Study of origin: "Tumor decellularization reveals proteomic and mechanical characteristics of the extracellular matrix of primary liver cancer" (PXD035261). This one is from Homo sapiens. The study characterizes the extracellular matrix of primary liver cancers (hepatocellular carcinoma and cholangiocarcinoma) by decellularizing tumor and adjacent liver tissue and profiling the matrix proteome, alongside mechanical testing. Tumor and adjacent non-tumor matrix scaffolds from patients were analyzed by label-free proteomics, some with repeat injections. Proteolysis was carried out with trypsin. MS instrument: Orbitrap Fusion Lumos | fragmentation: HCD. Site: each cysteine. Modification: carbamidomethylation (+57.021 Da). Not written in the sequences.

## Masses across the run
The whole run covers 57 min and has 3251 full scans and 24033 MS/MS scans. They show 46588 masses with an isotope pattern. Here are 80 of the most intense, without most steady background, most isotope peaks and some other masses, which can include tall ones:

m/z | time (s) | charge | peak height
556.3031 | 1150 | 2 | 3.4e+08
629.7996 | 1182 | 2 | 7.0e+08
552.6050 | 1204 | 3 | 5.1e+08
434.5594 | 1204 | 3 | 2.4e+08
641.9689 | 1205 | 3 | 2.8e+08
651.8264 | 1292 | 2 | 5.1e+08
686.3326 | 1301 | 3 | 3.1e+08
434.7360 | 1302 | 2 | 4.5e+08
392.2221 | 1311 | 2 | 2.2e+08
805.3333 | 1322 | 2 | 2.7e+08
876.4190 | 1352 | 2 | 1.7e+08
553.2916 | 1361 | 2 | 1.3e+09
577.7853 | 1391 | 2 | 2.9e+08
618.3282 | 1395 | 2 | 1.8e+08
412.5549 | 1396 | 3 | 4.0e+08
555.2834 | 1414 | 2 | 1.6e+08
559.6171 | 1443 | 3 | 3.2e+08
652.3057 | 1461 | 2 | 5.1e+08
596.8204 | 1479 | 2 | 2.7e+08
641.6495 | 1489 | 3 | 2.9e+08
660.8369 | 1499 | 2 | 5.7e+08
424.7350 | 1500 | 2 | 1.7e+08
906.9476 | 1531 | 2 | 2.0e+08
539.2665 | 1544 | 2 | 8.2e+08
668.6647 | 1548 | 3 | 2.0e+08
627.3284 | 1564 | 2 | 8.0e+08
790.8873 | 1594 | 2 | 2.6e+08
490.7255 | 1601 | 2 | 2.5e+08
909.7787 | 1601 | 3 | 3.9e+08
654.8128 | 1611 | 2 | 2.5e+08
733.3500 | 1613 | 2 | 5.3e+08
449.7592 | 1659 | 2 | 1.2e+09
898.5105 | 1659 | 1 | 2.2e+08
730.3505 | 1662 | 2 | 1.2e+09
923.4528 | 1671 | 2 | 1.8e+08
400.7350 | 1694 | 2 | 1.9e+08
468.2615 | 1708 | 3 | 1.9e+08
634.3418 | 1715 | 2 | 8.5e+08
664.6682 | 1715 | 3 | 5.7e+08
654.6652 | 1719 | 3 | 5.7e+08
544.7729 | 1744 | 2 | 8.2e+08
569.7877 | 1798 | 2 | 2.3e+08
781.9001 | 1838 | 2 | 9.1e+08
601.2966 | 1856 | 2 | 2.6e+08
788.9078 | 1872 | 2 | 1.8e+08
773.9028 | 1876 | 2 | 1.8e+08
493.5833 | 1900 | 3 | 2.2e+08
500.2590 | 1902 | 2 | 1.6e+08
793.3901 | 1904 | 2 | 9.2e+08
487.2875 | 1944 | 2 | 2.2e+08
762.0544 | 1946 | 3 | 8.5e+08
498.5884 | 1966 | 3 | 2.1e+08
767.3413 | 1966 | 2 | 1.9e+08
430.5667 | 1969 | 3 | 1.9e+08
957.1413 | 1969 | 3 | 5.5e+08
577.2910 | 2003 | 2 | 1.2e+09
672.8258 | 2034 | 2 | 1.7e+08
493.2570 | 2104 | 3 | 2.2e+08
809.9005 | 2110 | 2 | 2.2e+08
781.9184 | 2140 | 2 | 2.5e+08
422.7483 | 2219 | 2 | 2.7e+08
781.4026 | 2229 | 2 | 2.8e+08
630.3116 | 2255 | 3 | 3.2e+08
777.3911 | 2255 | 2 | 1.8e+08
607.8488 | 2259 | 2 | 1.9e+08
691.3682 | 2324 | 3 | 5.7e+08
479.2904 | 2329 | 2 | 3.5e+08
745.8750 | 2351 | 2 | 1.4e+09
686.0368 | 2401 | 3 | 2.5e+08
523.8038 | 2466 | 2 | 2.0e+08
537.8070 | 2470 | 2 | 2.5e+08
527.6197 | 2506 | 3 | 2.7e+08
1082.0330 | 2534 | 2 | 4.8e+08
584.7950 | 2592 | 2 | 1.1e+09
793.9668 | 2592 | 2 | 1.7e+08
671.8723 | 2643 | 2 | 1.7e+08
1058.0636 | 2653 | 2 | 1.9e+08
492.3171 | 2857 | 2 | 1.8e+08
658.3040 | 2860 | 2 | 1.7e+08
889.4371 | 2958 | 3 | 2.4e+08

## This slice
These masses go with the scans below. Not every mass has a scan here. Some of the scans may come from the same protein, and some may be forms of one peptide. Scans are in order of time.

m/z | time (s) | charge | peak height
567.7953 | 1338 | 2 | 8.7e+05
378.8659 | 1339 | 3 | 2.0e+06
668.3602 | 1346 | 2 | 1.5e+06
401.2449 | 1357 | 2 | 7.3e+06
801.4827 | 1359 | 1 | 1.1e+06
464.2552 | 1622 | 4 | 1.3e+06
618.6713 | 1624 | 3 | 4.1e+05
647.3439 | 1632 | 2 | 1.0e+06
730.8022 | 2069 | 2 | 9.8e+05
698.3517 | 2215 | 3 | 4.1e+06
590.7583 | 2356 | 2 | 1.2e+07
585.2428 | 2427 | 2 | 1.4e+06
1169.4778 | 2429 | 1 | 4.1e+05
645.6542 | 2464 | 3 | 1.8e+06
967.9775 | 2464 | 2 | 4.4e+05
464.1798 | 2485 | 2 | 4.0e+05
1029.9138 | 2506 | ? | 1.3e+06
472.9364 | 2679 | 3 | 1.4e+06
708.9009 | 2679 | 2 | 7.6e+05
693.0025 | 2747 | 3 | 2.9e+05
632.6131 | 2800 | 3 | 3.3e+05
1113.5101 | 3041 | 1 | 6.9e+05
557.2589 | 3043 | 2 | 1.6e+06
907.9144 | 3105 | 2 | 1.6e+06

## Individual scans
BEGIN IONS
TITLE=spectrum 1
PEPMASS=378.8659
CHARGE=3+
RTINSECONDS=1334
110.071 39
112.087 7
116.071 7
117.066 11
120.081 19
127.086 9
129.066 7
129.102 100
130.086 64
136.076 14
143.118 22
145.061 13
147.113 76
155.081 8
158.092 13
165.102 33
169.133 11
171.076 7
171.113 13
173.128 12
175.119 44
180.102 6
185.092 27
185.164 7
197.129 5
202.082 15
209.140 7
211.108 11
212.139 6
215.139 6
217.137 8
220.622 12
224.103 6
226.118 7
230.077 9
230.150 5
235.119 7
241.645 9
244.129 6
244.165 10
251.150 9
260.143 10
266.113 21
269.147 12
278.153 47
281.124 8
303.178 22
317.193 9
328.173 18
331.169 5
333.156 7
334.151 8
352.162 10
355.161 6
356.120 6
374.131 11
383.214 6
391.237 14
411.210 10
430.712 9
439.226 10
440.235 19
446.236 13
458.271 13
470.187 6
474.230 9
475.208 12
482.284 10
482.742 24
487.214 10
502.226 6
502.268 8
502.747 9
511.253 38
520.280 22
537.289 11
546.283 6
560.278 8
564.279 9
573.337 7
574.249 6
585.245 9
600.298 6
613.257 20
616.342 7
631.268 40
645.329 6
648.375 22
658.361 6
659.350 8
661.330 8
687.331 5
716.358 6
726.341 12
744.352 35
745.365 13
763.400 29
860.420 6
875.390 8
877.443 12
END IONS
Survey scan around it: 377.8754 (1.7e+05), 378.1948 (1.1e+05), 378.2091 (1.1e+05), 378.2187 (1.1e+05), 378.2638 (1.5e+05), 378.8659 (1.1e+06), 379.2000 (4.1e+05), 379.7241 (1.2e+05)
Assignments: 147.113 -> y1 | 278.153 -> y2 | 391.237 -> y3 | 520.280 -> y4 | 648.375 -> y5 | 763.400 -> y6 | 877.443 -> y7 | 439.226 -> y7(2+) | 482.742 -> y8(2+) | 511.253 -> y9(2+) | 171.113 -> b2 | 487.214 -> b5 | 744.352 -> b7 | 129.102 -> y1-18 | 130.086 -> y1-17 | 260.143 -> y2-18 | 502.268 -> y4-18 | 860.420 -> y7-17 | 430.712 -> y7-17(2+) | 474.230 -> y8-17(2+) | 355.161 -> b4-17 | 470.187 -> b5-17 | 726.341 -> b7-18 | 143.118 -> a2 | 230.150 -> a3 | 716.358 -> a7 | 374.131 -> int(GSND)
Hits: {"LGSNDKEIMK": "99%"}
Source protein: Tubulointerstitial nephritis antigen-like (TINAGL1, Q9GZM7)

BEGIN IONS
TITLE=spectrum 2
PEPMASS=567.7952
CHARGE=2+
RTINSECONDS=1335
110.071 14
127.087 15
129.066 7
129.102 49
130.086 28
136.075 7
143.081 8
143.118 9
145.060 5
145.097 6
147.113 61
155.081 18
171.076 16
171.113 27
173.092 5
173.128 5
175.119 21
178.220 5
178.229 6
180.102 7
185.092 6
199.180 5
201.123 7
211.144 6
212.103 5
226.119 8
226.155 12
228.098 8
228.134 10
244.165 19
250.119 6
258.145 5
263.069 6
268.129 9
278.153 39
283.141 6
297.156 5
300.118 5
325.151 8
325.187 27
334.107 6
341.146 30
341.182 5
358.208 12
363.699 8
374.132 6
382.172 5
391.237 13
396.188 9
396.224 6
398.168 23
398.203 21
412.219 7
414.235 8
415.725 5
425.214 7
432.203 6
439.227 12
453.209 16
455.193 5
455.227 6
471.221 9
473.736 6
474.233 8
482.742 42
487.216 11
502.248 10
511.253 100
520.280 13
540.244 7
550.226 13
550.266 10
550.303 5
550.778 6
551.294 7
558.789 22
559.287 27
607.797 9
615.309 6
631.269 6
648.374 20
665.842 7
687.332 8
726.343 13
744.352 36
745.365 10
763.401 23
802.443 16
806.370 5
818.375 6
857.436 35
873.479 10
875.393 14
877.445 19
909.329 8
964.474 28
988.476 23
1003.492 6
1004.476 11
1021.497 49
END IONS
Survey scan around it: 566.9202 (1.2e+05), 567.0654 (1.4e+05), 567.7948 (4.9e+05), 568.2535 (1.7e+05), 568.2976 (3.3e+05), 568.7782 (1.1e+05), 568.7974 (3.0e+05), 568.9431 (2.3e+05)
Same neutral mass as scan 1, at another charge and at about the same time. The peaks in common include that scan's y3, y4, y5, y6, y7, y7(2+), y8(2+) and y9(2+).
Assignments: 147.113 -> y1 | 278.153 -> y2 | 391.237 -> y3 | 520.280 -> y4 | 648.374 -> y5 | 763.401 -> y6 | 877.445 -> y7 | 439.227 -> y7(2+) | 964.474 -> y8 | 482.742 -> y8(2+) | 1021.497 -> y9 | 511.253 -> y9(2+) | 171.113 -> b2 | 258.145 -> b3 | 487.216 -> b5 | 615.309 -> b6 | 744.352 -> b7 | 857.436 -> b8 | 988.476 -> b9 | 129.102 -> y1-18 | 130.086 -> y1-17 | 473.736 -> y8-18(2+) | 474.233 -> y8-17(2+) | 1003.492 -> y9-18 | 1004.476 -> y9-17 | 502.248 -> y9-18(2+) | 726.343 -> b7-18 | 143.118 -> a2 | 558.789 -> precursor-18(2+) | 559.287 -> precursor-17(2+) | 145.060 -> int(GS) | 374.132 -> int(GSND)
Hits: {"LGSNDKEIMK": "99%"}
Source protein: Tubulointerstitial nephritis antigen-like (TINAGL1, Q9GZM7)

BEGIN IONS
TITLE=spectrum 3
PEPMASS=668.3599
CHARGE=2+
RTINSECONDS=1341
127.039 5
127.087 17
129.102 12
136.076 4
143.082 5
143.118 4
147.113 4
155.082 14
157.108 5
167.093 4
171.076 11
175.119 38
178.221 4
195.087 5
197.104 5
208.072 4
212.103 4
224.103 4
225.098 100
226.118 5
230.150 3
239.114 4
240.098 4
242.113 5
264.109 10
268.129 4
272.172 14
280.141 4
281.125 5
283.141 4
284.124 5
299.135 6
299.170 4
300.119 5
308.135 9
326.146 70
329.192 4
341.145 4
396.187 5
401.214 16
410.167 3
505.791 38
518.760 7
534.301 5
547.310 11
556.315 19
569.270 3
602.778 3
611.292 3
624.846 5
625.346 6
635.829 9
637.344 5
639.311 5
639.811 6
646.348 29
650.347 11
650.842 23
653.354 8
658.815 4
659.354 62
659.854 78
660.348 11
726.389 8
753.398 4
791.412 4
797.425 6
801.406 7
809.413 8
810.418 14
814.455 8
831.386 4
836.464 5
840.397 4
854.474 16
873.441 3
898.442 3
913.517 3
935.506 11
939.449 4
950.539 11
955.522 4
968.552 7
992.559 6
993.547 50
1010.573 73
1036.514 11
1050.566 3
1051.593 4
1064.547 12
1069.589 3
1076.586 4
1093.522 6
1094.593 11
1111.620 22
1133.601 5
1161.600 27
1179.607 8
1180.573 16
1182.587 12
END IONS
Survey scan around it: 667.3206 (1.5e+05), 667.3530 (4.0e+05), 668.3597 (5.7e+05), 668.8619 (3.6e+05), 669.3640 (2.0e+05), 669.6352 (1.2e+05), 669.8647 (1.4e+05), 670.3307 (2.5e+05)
Assignments: 175.119 -> y1 | 401.214 -> y3 | 814.455 -> y7 | 913.517 -> y8 | 1010.573 -> y9 | 505.791 -> y9(2+) | 1111.620 -> y10 | 556.315 -> y10(2+) | 624.846 -> y11(2+) | 225.098 -> b2 | 326.146 -> b3 | 935.506 -> b9 | 1161.600 -> b11 | 157.108 -> y1-18 | 797.425 -> y7-17 | 992.559 -> y9-18 | 993.547 -> y9-17 | 1094.593 -> y10-17 | 547.310 -> y10-18(2+) | 308.135 -> b3-18 | 197.104 -> a2 | 1133.601 -> a11 | 659.354 -> precursor-18(2+) | 239.114 -> int(HT) | 625.346 -> y11(2+) 13C | 659.854 -> precursor-18(2+) 13C
Hits: {"SHTPVSLGRPER": "99%"}
Source protein: Tubulointerstitial nephritis antigen-like (TINAGL1, Q9GZM7)

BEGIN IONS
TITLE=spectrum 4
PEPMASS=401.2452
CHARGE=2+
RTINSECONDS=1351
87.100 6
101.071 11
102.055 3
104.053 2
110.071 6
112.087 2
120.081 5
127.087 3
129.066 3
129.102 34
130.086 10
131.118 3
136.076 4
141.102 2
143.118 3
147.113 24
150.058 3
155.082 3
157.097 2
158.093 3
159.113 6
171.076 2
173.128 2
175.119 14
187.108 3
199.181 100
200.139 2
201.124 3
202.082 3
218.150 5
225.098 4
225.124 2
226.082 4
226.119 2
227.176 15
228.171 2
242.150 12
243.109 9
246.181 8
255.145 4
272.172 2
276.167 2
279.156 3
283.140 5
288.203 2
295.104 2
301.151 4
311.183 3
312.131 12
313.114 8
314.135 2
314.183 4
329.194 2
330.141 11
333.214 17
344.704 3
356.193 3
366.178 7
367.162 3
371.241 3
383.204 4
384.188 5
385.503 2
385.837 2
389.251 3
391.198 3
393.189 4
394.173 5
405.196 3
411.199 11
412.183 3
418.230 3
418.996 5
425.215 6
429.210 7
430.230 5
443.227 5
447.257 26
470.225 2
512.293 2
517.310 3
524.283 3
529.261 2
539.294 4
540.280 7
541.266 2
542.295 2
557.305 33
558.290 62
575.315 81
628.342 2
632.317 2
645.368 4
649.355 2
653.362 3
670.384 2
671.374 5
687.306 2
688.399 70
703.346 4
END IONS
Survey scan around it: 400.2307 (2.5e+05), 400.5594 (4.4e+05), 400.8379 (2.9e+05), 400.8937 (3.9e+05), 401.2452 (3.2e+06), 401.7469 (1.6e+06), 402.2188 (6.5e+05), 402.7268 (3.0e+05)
Assignments: 147.113 -> y1 | 246.181 -> y2 | 333.214 -> y3 | 447.257 -> y4 | 575.315 -> y5 | 688.399 -> y6 | 344.704 -> y6(2+) | 227.176 -> b2 | 129.102 -> y1-18 | 130.086 -> y1-17 | 228.171 -> y2-18 | 430.230 -> y4-17 | 557.305 -> y5-18 | 558.290 -> y5-17 | 279.156 -> y5-18(2+) | 670.384 -> y6-18 | 671.374 -> y6-17 | 199.181 -> a2 | 159.113 -> int(SV-28) | 187.108 -> int(SV) | 202.082 -> int(NS) | 242.150 -> int(LQ) | 243.109 -> int(QN) | 283.140 -> int(NSV-18) | 301.151 -> int(NSV) | 312.131 -> int(QNS-18) | 330.141 -> int(QNS) | 356.193 -> int(LQN) | 429.210 -> int(QNSV) | 443.227 -> int(LQNS) | 101.071 -> Imm-Q
Hits: {"LLQNSVK": "99%"}
Source protein: Heterogeneous nuclear ribonucleoprotein K (HNRNPK, P61978)

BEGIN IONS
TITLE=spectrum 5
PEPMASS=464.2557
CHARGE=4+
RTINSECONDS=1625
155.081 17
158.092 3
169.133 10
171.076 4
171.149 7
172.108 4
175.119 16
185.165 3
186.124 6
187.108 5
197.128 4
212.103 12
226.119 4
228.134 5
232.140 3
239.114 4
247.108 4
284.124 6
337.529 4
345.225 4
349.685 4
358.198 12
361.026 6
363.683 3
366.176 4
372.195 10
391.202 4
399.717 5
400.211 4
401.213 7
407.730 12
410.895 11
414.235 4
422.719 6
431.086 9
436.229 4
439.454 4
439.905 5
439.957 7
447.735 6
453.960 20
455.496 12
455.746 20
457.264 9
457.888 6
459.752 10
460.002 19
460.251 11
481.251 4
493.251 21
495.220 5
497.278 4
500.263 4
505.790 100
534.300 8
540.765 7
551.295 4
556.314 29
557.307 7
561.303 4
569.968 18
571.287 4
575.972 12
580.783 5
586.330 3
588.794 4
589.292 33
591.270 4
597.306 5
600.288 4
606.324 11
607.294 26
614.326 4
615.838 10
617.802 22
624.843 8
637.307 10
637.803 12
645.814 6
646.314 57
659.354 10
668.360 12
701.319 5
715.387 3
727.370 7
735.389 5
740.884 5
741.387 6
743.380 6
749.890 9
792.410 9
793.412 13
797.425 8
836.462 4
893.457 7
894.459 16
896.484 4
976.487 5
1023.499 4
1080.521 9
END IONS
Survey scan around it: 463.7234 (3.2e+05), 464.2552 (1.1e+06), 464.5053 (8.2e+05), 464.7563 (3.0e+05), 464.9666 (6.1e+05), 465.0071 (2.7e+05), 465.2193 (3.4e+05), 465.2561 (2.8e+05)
Against scan 3, this peptide measures about 518.29 Da heavier. The peaks in common include scan 3's y1, y3, y9(2+), y10(2+) and y11(2+). Shifted by that mass: that scan's b2 to 743.380 (b7 here).
Assignments: 175.119 -> y1 | 401.213 -> y3 | 407.730 -> y7(2+) | 457.264 -> y8(2+) | 505.790 -> y9(2+) | 337.529 -> y9(3+) | 556.314 -> y10(2+) | 624.843 -> y11(2+) | 668.360 -> y12(2+) | 749.890 -> y13(2+) | 500.263 -> y13(3+) | 575.972 -> y16(3+) | 186.124 -> b2 | 606.324 -> b6 | 743.380 -> b7 | 372.195 -> b7(2+) | 422.719 -> b8(2+) | 158.092 -> y1-17 | 597.306 -> y5-17 | 797.425 -> y7-17 | 497.278 -> y9-17(2+) | 615.838 -> y11-18(2+) | 659.354 -> y12-18(2+) | 740.884 -> y13-18(2+) | 226.119 -> b3-17 | 589.292 -> b6-17 | 363.683 -> b7-17(2+) | 715.387 -> a7 | 459.752 -> precursor-18(4+) | 460.002 -> precursor-17(4+) | 169.133 -> int(PV-28) | 187.108 -> int(VS) | 197.128 -> int(PV) | 228.134 -> int(GGI) | 239.114 -> int(HT) | 460.251 -> precursor-17(4+) 13C | 741.387 -> y13-18(2+) 13C
Hits: {"KGGIYSHTPVSLGRPER": "99%"}
Source protein: Tubulointerstitial nephritis antigen-like (TINAGL1, Q9GZM7)

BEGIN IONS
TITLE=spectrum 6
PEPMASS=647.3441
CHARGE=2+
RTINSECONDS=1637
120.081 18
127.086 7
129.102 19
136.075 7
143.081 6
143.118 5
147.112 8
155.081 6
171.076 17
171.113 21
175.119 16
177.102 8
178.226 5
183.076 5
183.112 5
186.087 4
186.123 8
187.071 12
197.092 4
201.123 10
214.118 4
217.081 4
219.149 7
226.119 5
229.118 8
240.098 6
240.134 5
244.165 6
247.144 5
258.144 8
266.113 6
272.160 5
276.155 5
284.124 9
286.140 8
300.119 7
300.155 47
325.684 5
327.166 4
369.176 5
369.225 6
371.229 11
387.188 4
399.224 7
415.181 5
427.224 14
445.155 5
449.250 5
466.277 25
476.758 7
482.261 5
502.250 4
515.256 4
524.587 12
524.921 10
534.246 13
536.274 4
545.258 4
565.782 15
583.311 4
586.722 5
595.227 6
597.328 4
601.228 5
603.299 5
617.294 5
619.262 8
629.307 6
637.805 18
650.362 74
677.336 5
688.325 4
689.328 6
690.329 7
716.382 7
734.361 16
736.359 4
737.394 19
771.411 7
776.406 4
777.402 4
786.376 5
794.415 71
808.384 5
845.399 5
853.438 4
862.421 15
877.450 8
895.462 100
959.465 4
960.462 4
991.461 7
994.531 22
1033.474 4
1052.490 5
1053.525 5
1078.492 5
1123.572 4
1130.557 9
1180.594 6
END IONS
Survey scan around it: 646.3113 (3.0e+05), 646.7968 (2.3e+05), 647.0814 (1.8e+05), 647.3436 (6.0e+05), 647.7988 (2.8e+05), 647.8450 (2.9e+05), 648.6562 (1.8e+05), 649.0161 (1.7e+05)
Assignments: 175.119 -> y1 | 369.225 -> y3 | 466.277 -> y4 | 650.362 -> y6 | 325.684 -> y6(2+) | 737.394 -> y7 | 794.415 -> y8 | 895.462 -> y9 | 994.531 -> y10 | 1123.572 -> y11 | 1180.594 -> y12 | 171.113 -> b2 | 300.155 -> b3 | 399.224 -> b4 | 449.250 -> y4-17 | 776.406 -> y8-18 | 877.450 -> y9-18 | 482.261 -> b5-18 | 143.118 -> a2 | 272.160 -> a3 | 371.229 -> a4 | 183.112 -> int(VT-18) | 187.071 -> int(GE) | 201.123 -> int(VT) | 229.118 -> int(EV) | 240.134 -> int(VTG-18) | 258.144 -> int(VTG) | 286.140 -> int(GEV) | 369.176 -> int(SPSP) | 387.188 -> int(GEVT)
Hits: {"LGEVTGSPSPPPR": "99%"}
Source protein: Isoform 3 of Sorbin and SH3 domain-containing protein 2 (SORBS2, O94875-3) (or a close relative)

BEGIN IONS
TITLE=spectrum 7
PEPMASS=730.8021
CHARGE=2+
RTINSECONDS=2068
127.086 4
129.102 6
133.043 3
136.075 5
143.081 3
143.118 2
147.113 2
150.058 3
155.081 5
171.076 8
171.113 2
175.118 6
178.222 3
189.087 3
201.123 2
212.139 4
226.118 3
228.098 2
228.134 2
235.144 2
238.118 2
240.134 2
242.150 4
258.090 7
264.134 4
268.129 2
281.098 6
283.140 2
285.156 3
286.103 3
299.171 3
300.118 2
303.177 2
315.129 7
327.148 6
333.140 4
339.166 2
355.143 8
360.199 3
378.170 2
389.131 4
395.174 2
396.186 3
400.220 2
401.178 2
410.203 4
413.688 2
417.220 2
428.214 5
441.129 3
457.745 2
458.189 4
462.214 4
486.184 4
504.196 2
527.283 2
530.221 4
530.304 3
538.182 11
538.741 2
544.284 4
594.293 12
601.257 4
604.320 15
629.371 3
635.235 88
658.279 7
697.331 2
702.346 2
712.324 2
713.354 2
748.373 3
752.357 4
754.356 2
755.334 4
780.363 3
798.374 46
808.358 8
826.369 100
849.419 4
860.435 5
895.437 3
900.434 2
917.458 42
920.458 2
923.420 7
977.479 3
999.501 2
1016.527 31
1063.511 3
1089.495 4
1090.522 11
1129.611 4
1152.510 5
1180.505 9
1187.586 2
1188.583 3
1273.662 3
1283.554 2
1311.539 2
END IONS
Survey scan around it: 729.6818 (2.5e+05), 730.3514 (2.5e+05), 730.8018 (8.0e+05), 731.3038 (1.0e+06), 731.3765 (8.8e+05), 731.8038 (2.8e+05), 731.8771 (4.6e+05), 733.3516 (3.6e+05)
Assignments: 150.058 -> y1 | 281.098 -> y2 | 441.129 -> y3 | 538.182 -> y4 | 635.235 -> y5 | 401.178 -> b3 | 530.221 -> b4 | 601.257 -> b5 | 658.279 -> b6 | 755.334 -> b7 | 378.170 -> b7(2+) | 826.369 -> b8 | 413.688 -> b8(2+) | 923.420 -> b9 | 462.214 -> b9(2+) | 1180.505 -> b11 | 1311.539 -> b12 | 808.358 -> b8-18 | 798.374 -> a8 | 1152.510 -> a11 | 1283.554 -> a12 | 226.118 -> int(AGP) | 355.143 -> int(PPC) | 389.131 -> int(PCM) | 486.184 -> int(PPCM) | 133.043 -> Imm-C(cam)
Hits: {"ERDEAGPAPPCMM": "99%"}
Source protein: Tubulointerstitial nephritis antigen-like (TINAGL1, Q9GZM7)

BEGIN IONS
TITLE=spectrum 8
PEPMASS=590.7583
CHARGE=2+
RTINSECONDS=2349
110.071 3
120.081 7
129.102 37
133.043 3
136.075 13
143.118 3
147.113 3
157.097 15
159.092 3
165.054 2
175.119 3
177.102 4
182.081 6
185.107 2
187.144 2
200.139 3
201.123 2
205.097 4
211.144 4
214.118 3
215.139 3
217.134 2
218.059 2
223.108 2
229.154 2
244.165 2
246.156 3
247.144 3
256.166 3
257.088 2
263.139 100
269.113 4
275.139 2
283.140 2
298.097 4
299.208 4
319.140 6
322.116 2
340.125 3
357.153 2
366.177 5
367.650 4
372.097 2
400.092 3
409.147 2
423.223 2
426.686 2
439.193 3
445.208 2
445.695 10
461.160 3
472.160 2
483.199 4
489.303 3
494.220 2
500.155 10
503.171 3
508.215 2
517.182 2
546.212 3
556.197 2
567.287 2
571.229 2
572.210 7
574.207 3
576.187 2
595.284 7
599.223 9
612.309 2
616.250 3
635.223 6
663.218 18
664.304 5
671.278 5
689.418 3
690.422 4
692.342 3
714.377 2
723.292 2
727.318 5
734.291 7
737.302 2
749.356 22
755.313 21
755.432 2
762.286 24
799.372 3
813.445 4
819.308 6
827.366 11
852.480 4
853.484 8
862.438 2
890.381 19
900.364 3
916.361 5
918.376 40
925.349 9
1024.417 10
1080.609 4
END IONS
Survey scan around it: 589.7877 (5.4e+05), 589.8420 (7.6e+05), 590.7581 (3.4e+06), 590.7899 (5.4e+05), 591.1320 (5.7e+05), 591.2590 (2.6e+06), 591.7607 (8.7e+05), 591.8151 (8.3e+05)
Assignments: 263.139 -> y2 | 723.292 -> y5 | 925.349 -> y7 | 1024.417 -> y8 | 157.097 -> b2 | 256.166 -> b3 | 595.284 -> b6 | 755.313 -> b7 | 918.376 -> b8 | 508.215 -> b9(2+) | 737.302 -> b7-18 | 900.364 -> b8-18 | 129.102 -> a2 | 567.287 -> a6 | 727.318 -> a7 | 890.381 -> a8 | 298.097 -> int(HC) | 322.116 -> int(SDH-18) | 340.125 -> int(SDH) | 439.193 -> int(VSDH) | 461.160 -> int(HCY) | 500.155 -> int(SDHC) | 576.187 -> int(DHCY) | 110.071 -> Imm-H | 120.081 -> Imm-F | 133.043 -> Imm-C(cam) | 136.075 -> Imm-Y
Hits: {"GVVSDHCYPF": "99%"}
Source protein: Tubulointerstitial nephritis antigen-like (TINAGL1, Q9GZM7)

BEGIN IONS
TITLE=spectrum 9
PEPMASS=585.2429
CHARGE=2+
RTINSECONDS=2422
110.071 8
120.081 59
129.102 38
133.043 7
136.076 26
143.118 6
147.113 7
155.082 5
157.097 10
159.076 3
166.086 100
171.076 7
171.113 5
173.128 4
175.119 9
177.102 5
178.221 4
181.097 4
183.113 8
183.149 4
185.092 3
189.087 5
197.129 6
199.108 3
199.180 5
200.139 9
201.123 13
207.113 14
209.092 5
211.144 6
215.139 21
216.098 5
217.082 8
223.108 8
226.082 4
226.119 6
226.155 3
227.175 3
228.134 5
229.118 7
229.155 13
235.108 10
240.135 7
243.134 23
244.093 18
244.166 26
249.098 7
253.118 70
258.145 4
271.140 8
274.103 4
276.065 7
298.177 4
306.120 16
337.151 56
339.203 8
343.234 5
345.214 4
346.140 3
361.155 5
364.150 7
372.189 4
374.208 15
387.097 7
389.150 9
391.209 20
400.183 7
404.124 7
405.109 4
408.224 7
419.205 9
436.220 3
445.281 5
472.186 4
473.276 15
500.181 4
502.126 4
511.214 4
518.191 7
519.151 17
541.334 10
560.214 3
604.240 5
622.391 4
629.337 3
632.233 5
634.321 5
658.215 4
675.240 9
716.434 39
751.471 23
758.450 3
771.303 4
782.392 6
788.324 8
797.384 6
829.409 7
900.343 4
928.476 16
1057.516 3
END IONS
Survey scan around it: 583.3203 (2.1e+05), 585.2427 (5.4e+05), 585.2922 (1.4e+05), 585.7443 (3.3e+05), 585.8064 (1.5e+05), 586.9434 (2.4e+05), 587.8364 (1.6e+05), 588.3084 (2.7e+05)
Assignments: 166.086 -> y1 | 253.118 -> y2 | 157.097 -> b2 | 271.140 -> b3 | 400.183 -> b4 | 560.214 -> b5 | 675.240 -> b6 | 788.324 -> b7 | 235.108 -> y2-18 | 364.150 -> y3-18 | 658.215 -> b6-17 | 771.303 -> b7-17 | 900.343 -> b8-17 | 129.102 -> a2 | 372.189 -> a4 | 387.097 -> int(ECD-18) | 389.150 -> int(CDI) | 404.124 -> int(NEC) | 405.109 -> int(ECD) | 518.191 -> int(ECDI) | 519.151 -> int(NECD) | 120.081 -> Imm-F | 133.043 -> Imm-C(cam)
Hits: {"GVNECDIESF": "99%"}
Source protein: Tubulointerstitial nephritis antigen-like (TINAGL1, Q9GZM7)

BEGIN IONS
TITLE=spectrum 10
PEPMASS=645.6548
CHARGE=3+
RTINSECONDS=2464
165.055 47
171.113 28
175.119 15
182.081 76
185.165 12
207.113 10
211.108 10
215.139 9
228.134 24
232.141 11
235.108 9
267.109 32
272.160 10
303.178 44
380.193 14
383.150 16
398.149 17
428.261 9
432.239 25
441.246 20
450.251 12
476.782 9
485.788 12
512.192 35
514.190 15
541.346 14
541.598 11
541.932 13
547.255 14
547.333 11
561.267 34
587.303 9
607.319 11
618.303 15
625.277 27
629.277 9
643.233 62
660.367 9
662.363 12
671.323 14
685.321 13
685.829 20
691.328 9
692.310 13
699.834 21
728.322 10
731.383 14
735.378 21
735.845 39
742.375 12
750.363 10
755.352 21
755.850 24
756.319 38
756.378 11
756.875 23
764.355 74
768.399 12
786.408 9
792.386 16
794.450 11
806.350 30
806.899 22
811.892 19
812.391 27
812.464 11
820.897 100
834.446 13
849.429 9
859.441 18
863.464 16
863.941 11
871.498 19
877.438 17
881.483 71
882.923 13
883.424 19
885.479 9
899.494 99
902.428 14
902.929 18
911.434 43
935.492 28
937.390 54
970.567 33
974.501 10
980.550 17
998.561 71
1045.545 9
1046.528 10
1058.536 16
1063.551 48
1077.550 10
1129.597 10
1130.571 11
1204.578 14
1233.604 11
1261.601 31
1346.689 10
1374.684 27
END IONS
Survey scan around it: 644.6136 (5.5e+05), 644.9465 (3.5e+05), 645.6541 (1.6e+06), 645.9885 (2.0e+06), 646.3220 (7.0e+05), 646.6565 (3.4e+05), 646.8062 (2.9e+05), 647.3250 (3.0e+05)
Assignments: 182.081 -> y1 | 561.267 -> y4 | 692.310 -> y5 | 806.350 -> y6 | 937.390 -> y7 | 882.923 -> y15(2+) | 911.434 -> y16(2+) | 171.113 -> b2 | 272.160 -> b3 | 541.346 -> b5 | 812.464 -> b8 | 899.494 -> b9 | 450.251 -> b9(2+) | 998.561 -> b10 | 1129.597 -> b11 | 1374.684 -> b13 | 756.378 -> b14(2+) | 820.897 -> b15(2+) | 877.438 -> b16(2+) | 902.428 -> y16-18(2+) | 902.929 -> y16-17(2+) | 794.450 -> b8-18 | 881.483 -> b9-18 | 441.246 -> b9-18(2+) | 980.550 -> b10-18 | 811.892 -> b15-18(2+) | 812.391 -> b15-17(2+) | 871.498 -> a9 | 970.567 -> a10 | 1346.689 -> a13 | 380.193 -> int(HEI) | 383.150 -> int(NMH) | 398.149 -> int(MHE) | 428.261 -> int(GTIR) | 512.192 -> int(NMHE) | 514.190 -> int(MNMH) | 883.424 -> y15(2+) 13C
Hits: {"LGTIRPSSSVMNMHEIY": "99%"}
Source protein: Tubulointerstitial nephritis antigen-like (TINAGL1, Q9GZM7)

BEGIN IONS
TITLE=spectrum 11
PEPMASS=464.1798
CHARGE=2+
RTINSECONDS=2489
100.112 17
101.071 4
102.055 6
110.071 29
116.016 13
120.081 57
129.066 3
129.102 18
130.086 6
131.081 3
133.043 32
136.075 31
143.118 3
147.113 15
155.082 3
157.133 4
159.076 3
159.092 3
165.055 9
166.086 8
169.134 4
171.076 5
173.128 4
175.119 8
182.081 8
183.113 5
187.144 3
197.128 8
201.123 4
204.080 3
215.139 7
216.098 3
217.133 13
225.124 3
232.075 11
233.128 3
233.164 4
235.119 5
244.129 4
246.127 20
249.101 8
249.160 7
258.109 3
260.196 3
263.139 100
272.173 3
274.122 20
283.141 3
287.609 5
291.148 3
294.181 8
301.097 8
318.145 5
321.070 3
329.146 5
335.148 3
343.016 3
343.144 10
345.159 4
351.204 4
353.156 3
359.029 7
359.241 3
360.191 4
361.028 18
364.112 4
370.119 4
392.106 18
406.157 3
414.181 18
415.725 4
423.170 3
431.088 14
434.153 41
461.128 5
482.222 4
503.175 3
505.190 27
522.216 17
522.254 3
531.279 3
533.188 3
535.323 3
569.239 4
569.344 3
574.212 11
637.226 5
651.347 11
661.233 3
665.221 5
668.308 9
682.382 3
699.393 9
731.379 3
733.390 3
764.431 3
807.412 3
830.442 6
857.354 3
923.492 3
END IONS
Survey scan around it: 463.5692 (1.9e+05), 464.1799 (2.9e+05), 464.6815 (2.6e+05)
Assignments: 166.086 -> y1 | 263.139 -> y2 | 423.170 -> y3 | 274.122 -> b2 | 434.153 -> b3 | 505.190 -> b4 | 665.221 -> b5 | 133.043 -> a1 | 246.127 -> a2 | 406.157 -> a3 | 637.226 -> a5 | 345.159 -> int(LCA) | 392.106 -> int(CAC) | 120.081 -> Imm-F
Hits: {"CLCACPF": "90%"}
Source protein: Complement component C9 (C9, P02748)

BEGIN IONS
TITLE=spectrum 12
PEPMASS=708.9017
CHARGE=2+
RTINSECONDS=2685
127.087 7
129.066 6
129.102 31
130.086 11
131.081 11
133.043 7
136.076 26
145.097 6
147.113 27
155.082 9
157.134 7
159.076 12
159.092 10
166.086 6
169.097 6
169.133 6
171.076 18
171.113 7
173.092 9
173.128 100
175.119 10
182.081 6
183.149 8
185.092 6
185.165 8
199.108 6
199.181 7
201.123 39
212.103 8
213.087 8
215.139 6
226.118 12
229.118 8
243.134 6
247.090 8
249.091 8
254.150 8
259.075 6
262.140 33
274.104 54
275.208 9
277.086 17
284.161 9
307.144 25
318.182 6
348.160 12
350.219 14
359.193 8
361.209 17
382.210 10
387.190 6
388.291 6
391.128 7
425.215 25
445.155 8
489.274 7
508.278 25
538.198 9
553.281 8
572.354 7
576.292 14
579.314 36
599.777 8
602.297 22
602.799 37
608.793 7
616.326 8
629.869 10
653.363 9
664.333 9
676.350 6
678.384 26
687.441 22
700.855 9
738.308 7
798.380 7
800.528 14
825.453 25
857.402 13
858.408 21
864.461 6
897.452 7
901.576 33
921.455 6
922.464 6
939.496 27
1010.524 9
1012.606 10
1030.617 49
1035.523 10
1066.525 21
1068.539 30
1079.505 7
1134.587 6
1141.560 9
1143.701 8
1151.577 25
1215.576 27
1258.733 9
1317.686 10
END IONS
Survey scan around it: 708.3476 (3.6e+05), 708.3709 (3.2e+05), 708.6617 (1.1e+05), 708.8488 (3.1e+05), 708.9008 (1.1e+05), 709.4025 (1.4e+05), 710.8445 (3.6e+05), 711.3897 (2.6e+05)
Assignments: 147.113 -> y1 | 275.208 -> y2 | 388.291 -> y3 | 687.441 -> y6 | 800.528 -> y7 | 901.576 -> y8 | 1030.617 -> y9 | 1143.701 -> y10 | 572.354 -> y10(2+) | 1258.733 -> y11 | 629.869 -> y11(2+) | 159.076 -> b2 | 274.104 -> b3 | 387.190 -> b4 | 129.102 -> y1-18 | 130.086 -> y1-17 | 1012.606 -> y9-18 | 131.081 -> a2 | 359.193 -> a4
Hits: {"SADIETIGEILKK": "99%"}
Source protein: Heterogeneous nuclear ribonucleoprotein K (HNRNPK, P61978)

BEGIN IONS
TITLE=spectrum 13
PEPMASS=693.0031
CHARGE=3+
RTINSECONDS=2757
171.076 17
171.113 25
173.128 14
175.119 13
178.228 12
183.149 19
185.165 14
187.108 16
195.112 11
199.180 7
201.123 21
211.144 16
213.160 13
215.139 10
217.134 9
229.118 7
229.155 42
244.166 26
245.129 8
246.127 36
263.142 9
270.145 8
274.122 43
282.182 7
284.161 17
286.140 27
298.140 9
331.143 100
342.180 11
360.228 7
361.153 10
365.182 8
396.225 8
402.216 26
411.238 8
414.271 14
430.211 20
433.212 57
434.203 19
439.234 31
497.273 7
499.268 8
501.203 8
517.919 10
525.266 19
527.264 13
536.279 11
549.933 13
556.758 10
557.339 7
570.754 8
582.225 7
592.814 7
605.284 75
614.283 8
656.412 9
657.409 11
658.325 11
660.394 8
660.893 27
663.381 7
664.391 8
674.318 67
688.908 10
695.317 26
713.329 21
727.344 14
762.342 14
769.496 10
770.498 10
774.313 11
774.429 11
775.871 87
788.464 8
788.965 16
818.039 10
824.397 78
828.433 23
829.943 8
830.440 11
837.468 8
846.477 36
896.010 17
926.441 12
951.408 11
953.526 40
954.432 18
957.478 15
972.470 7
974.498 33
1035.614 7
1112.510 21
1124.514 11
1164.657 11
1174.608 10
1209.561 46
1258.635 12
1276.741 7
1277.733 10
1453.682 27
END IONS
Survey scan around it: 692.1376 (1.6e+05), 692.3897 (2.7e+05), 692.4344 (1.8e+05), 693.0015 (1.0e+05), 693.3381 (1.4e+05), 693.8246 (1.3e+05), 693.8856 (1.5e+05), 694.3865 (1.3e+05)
Assignments: 175.119 -> y1 | 774.313 -> y7 | 1112.510 -> y10 | 556.758 -> y10(2+) | 1209.561 -> y11 | 605.284 -> y11(2+) | 1453.682 -> y13 | 727.344 -> y13(2+) | 775.871 -> y14(2+) | 824.397 -> y15(2+) | 274.122 -> b2 | 331.143 -> b3 | 430.211 -> b4 | 527.264 -> b5 | 246.127 -> a2 | 402.216 -> a4 | 499.268 -> a5 | 342.180 -> int(PPF) | 396.225 -> int(PIQG) | 439.234 -> int(PPPF)
Hits: {"CLGVPPPFPPIQGCMHGGR": "98%"}
Source protein: Tubulointerstitial nephritis antigen-like (TINAGL1, Q9GZM7)

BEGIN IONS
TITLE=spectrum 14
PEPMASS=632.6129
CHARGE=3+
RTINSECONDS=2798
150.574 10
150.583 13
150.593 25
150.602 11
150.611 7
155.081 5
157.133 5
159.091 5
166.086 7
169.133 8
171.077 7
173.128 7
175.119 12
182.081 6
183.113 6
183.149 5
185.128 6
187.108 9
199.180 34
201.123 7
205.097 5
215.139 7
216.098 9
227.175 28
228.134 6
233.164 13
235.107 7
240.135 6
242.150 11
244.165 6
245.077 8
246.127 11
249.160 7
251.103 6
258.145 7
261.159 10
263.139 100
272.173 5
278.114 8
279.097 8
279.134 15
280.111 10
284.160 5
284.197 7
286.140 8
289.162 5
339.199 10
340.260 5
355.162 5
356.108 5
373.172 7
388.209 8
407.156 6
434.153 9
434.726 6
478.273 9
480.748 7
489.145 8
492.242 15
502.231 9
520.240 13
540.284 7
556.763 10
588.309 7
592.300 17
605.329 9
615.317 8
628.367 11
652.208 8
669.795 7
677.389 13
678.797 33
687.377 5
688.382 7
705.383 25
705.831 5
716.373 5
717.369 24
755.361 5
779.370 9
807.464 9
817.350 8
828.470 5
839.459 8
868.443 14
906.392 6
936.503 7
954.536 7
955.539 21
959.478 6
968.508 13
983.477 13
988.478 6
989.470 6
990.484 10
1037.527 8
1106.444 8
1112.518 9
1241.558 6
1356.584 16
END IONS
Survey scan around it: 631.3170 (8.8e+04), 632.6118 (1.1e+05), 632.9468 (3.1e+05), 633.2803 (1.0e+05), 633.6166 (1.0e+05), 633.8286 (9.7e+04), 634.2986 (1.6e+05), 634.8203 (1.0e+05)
Assignments: 166.086 -> y1 | 263.139 -> y2 | 388.209 -> b3 | 592.300 -> b5 | 705.383 -> b6 | 868.443 -> b7 | 434.726 -> b7(2+) | 983.477 -> b8 | 492.242 -> b8(2+) | 1112.518 -> b9 | 556.763 -> b9(2+) | 1241.558 -> b10 | 1356.584 -> b11 | 678.797 -> b11(2+) | 817.350 -> b13(2+) | 687.377 -> b6-18 | 669.795 -> b11-18(2+) | 677.389 -> a6 | 489.145 -> int(DEED)
Hits: {"IHHGFLYDEEDYNPF": "99%"}
Source protein: Complement factor H-related protein 5 (CFHR5, Q9BXR6)

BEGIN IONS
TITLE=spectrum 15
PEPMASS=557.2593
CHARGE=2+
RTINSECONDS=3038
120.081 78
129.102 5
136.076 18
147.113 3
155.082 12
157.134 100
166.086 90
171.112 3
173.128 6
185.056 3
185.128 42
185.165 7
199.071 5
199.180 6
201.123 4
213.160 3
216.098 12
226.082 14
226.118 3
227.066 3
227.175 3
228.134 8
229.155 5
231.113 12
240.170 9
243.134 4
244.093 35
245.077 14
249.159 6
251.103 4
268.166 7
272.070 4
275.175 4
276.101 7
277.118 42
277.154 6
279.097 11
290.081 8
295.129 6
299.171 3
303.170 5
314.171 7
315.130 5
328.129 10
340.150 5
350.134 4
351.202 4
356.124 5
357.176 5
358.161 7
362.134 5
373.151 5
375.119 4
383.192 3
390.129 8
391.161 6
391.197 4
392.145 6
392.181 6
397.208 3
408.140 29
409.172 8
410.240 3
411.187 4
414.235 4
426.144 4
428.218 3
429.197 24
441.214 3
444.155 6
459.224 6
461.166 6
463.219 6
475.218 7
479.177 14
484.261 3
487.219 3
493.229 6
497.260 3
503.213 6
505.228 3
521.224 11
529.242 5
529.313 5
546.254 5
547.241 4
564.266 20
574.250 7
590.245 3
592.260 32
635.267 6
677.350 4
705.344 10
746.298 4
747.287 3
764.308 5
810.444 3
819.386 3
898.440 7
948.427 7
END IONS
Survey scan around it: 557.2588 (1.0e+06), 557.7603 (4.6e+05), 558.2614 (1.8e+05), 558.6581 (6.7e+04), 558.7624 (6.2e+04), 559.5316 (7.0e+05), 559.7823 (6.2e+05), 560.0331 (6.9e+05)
Assignments: 166.086 -> y1 | 295.129 -> y2 | 409.172 -> y3 | 185.128 -> b2 | 314.171 -> b3 | 429.197 -> b4 | 592.260 -> b5 | 705.344 -> b6 | 819.386 -> b7 | 948.427 -> b8 | 277.118 -> y2-18 | 391.161 -> y3-18 | 392.145 -> y3-17 | 505.228 -> y4-17 | 411.187 -> b4-18 | 574.250 -> b5-18 | 157.134 -> a2 | 564.266 -> a5 | 677.350 -> a6 | 216.098 -> int(NE-28) | 226.082 -> int(NE-18) | 227.066 -> int(ED-18) | 228.134 -> int(IN) | 243.134 -> int(IE) | 244.093 -> int(NE) | 245.077 -> int(ED) | 249.159 -> int(YI-28) | 251.103 -> int(DY-28) | 277.154 -> int(YI) | 279.097 -> int(DY) | 340.150 -> int(IED-18) | 357.176 -> int(INE) | 358.161 -> int(IED) | 390.129 -> int(EDY-18) | 391.197 -> int(YIN) | 392.181 -> int(DYI) | 408.140 -> int(EDY) | 521.224 -> int(IEDY) | 120.081 -> Imm-F | 136.076 -> Imm-Y
Hits: {"AIEDYINEF": "99%"}
Source protein: Complement component C9 (C9, P02748)

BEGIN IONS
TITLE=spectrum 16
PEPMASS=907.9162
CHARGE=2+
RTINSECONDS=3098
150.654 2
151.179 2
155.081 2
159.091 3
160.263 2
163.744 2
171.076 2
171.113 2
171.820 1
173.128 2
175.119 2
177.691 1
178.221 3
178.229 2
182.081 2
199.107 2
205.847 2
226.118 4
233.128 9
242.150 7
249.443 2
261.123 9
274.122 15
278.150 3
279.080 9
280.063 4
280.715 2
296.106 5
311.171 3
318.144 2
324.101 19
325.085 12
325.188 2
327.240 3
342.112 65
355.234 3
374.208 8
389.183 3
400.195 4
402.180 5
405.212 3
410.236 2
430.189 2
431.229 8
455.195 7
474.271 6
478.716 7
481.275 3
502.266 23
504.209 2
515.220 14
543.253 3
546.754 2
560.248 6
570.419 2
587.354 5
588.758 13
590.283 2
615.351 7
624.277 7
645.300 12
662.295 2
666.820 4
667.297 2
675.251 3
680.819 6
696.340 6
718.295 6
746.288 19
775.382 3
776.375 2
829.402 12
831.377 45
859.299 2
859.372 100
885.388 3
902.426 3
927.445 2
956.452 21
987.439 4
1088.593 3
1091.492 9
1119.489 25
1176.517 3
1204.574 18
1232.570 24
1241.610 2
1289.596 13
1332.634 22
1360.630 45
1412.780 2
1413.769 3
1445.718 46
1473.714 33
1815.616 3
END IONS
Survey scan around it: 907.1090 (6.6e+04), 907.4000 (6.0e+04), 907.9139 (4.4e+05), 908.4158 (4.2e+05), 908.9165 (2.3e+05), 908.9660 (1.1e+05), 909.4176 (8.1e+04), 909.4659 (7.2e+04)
Assignments: 182.081 -> y1 | 342.112 -> y2 | 455.195 -> y3 | 696.340 -> y6 | 956.452 -> y8 | 400.195 -> b4 | 515.220 -> b5 | 675.251 -> b6 | 746.288 -> b7 | 859.372 -> b8 | 430.189 -> b8(2+) | 478.716 -> b9(2+) | 1119.489 -> b10 | 560.248 -> b10(2+) | 1232.570 -> b11 | 1289.596 -> b12 | 645.300 -> b12(2+) | 1360.630 -> b13 | 680.819 -> b13(2+) | 1473.714 -> b14 | 324.101 -> y2-18 | 718.295 -> a7 | 831.377 -> a8 | 1091.492 -> a10 | 1204.574 -> a11 | 1332.634 -> a13 | 1445.718 -> a14 | 171.113 -> int(LG) | 233.128 -> int(PY-28) | 242.150 -> int(LGA) | 261.123 -> int(PY) | 274.122 -> int(IC) | 355.234 -> int(LGAI) | 374.208 -> int(LPY) | 402.180 -> int(GAIC) | 405.212 -> int(YLGA) | 431.229 -> int(PYLG) | 502.266 -> int(PYLGA) | 615.351 -> int(PYLGAI)
Hits: {"GRADDCALPYLGAICY": "99%"}
Source protein: Tubulointerstitial nephritis antigen-like (TINAGL1, Q9GZM7)

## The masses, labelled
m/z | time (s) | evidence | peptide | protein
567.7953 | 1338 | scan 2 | LGSNDKEIMK | TINAGL1
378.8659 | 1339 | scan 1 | LGSNDKEIMK | TINAGL1
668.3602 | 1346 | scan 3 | SHTPVSLGRPER | TINAGL1
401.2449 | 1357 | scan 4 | LLQNSVK | HNRNPK
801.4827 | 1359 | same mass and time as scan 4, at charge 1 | LLQNSVK | HNRNPK
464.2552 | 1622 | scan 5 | KGGIYSHTPVSLGRPER | TINAGL1
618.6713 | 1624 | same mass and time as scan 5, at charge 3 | KGGIYSHTPVSLGRPER | TINAGL1
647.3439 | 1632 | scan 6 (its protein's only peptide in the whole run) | LGEVTGSPSPPPR | SORBS2 (or a close relative) (rests on one peptide)
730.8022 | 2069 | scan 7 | ERDEAGPAPPCMM | TINAGL1
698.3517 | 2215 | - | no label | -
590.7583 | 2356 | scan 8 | GVVSDHCYPF | TINAGL1
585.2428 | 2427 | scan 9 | GVNECDIESF | TINAGL1
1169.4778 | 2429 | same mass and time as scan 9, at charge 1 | GVNECDIESF | TINAGL1
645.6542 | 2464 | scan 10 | LGTIRPSSSVMNMHEIY | TINAGL1
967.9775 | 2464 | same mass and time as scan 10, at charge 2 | LGTIRPSSSVMNMHEIY | TINAGL1
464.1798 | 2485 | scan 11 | CLCACPF | C9
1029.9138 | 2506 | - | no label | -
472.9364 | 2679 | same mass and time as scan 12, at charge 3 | SADIETIGEILKK | HNRNPK
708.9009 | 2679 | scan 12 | SADIETIGEILKK | HNRNPK
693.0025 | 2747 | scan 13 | CLGVPPPFPPIQGCMHGGR | TINAGL1
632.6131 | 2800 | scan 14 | IHHGFLYDEEDYNPF | CFHR5
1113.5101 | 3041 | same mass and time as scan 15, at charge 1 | AIEDYINEF | C9
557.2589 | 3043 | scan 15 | AIEDYINEF | C9
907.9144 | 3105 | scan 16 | GRADDCALPYLGAICY | TINAGL1

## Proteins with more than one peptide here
- Scans 1, 2, 3, 5, 7, 8, 9, 10, 13 and 16: 9 peptides of Tubulointerstitial nephritis antigen-like (TINAGL1, Q9GZM7). These scans cover residues 57-72, 92-110, 178-194, 286-295, 299-311, 346-355, 377-393 and 442-451 of its 467 residues.
- Scans 4 and 12: 2 peptides of Heterogeneous nuclear ribonucleoprotein K (HNRNPK, P61978). These scans cover residues 91-103 and 450-456 of its 463 residues.
- Scans 11 and 15: 2 peptides of Complement component C9 (C9, P02748). These scans cover residues 497-505 and 526-532 of its 559 residues.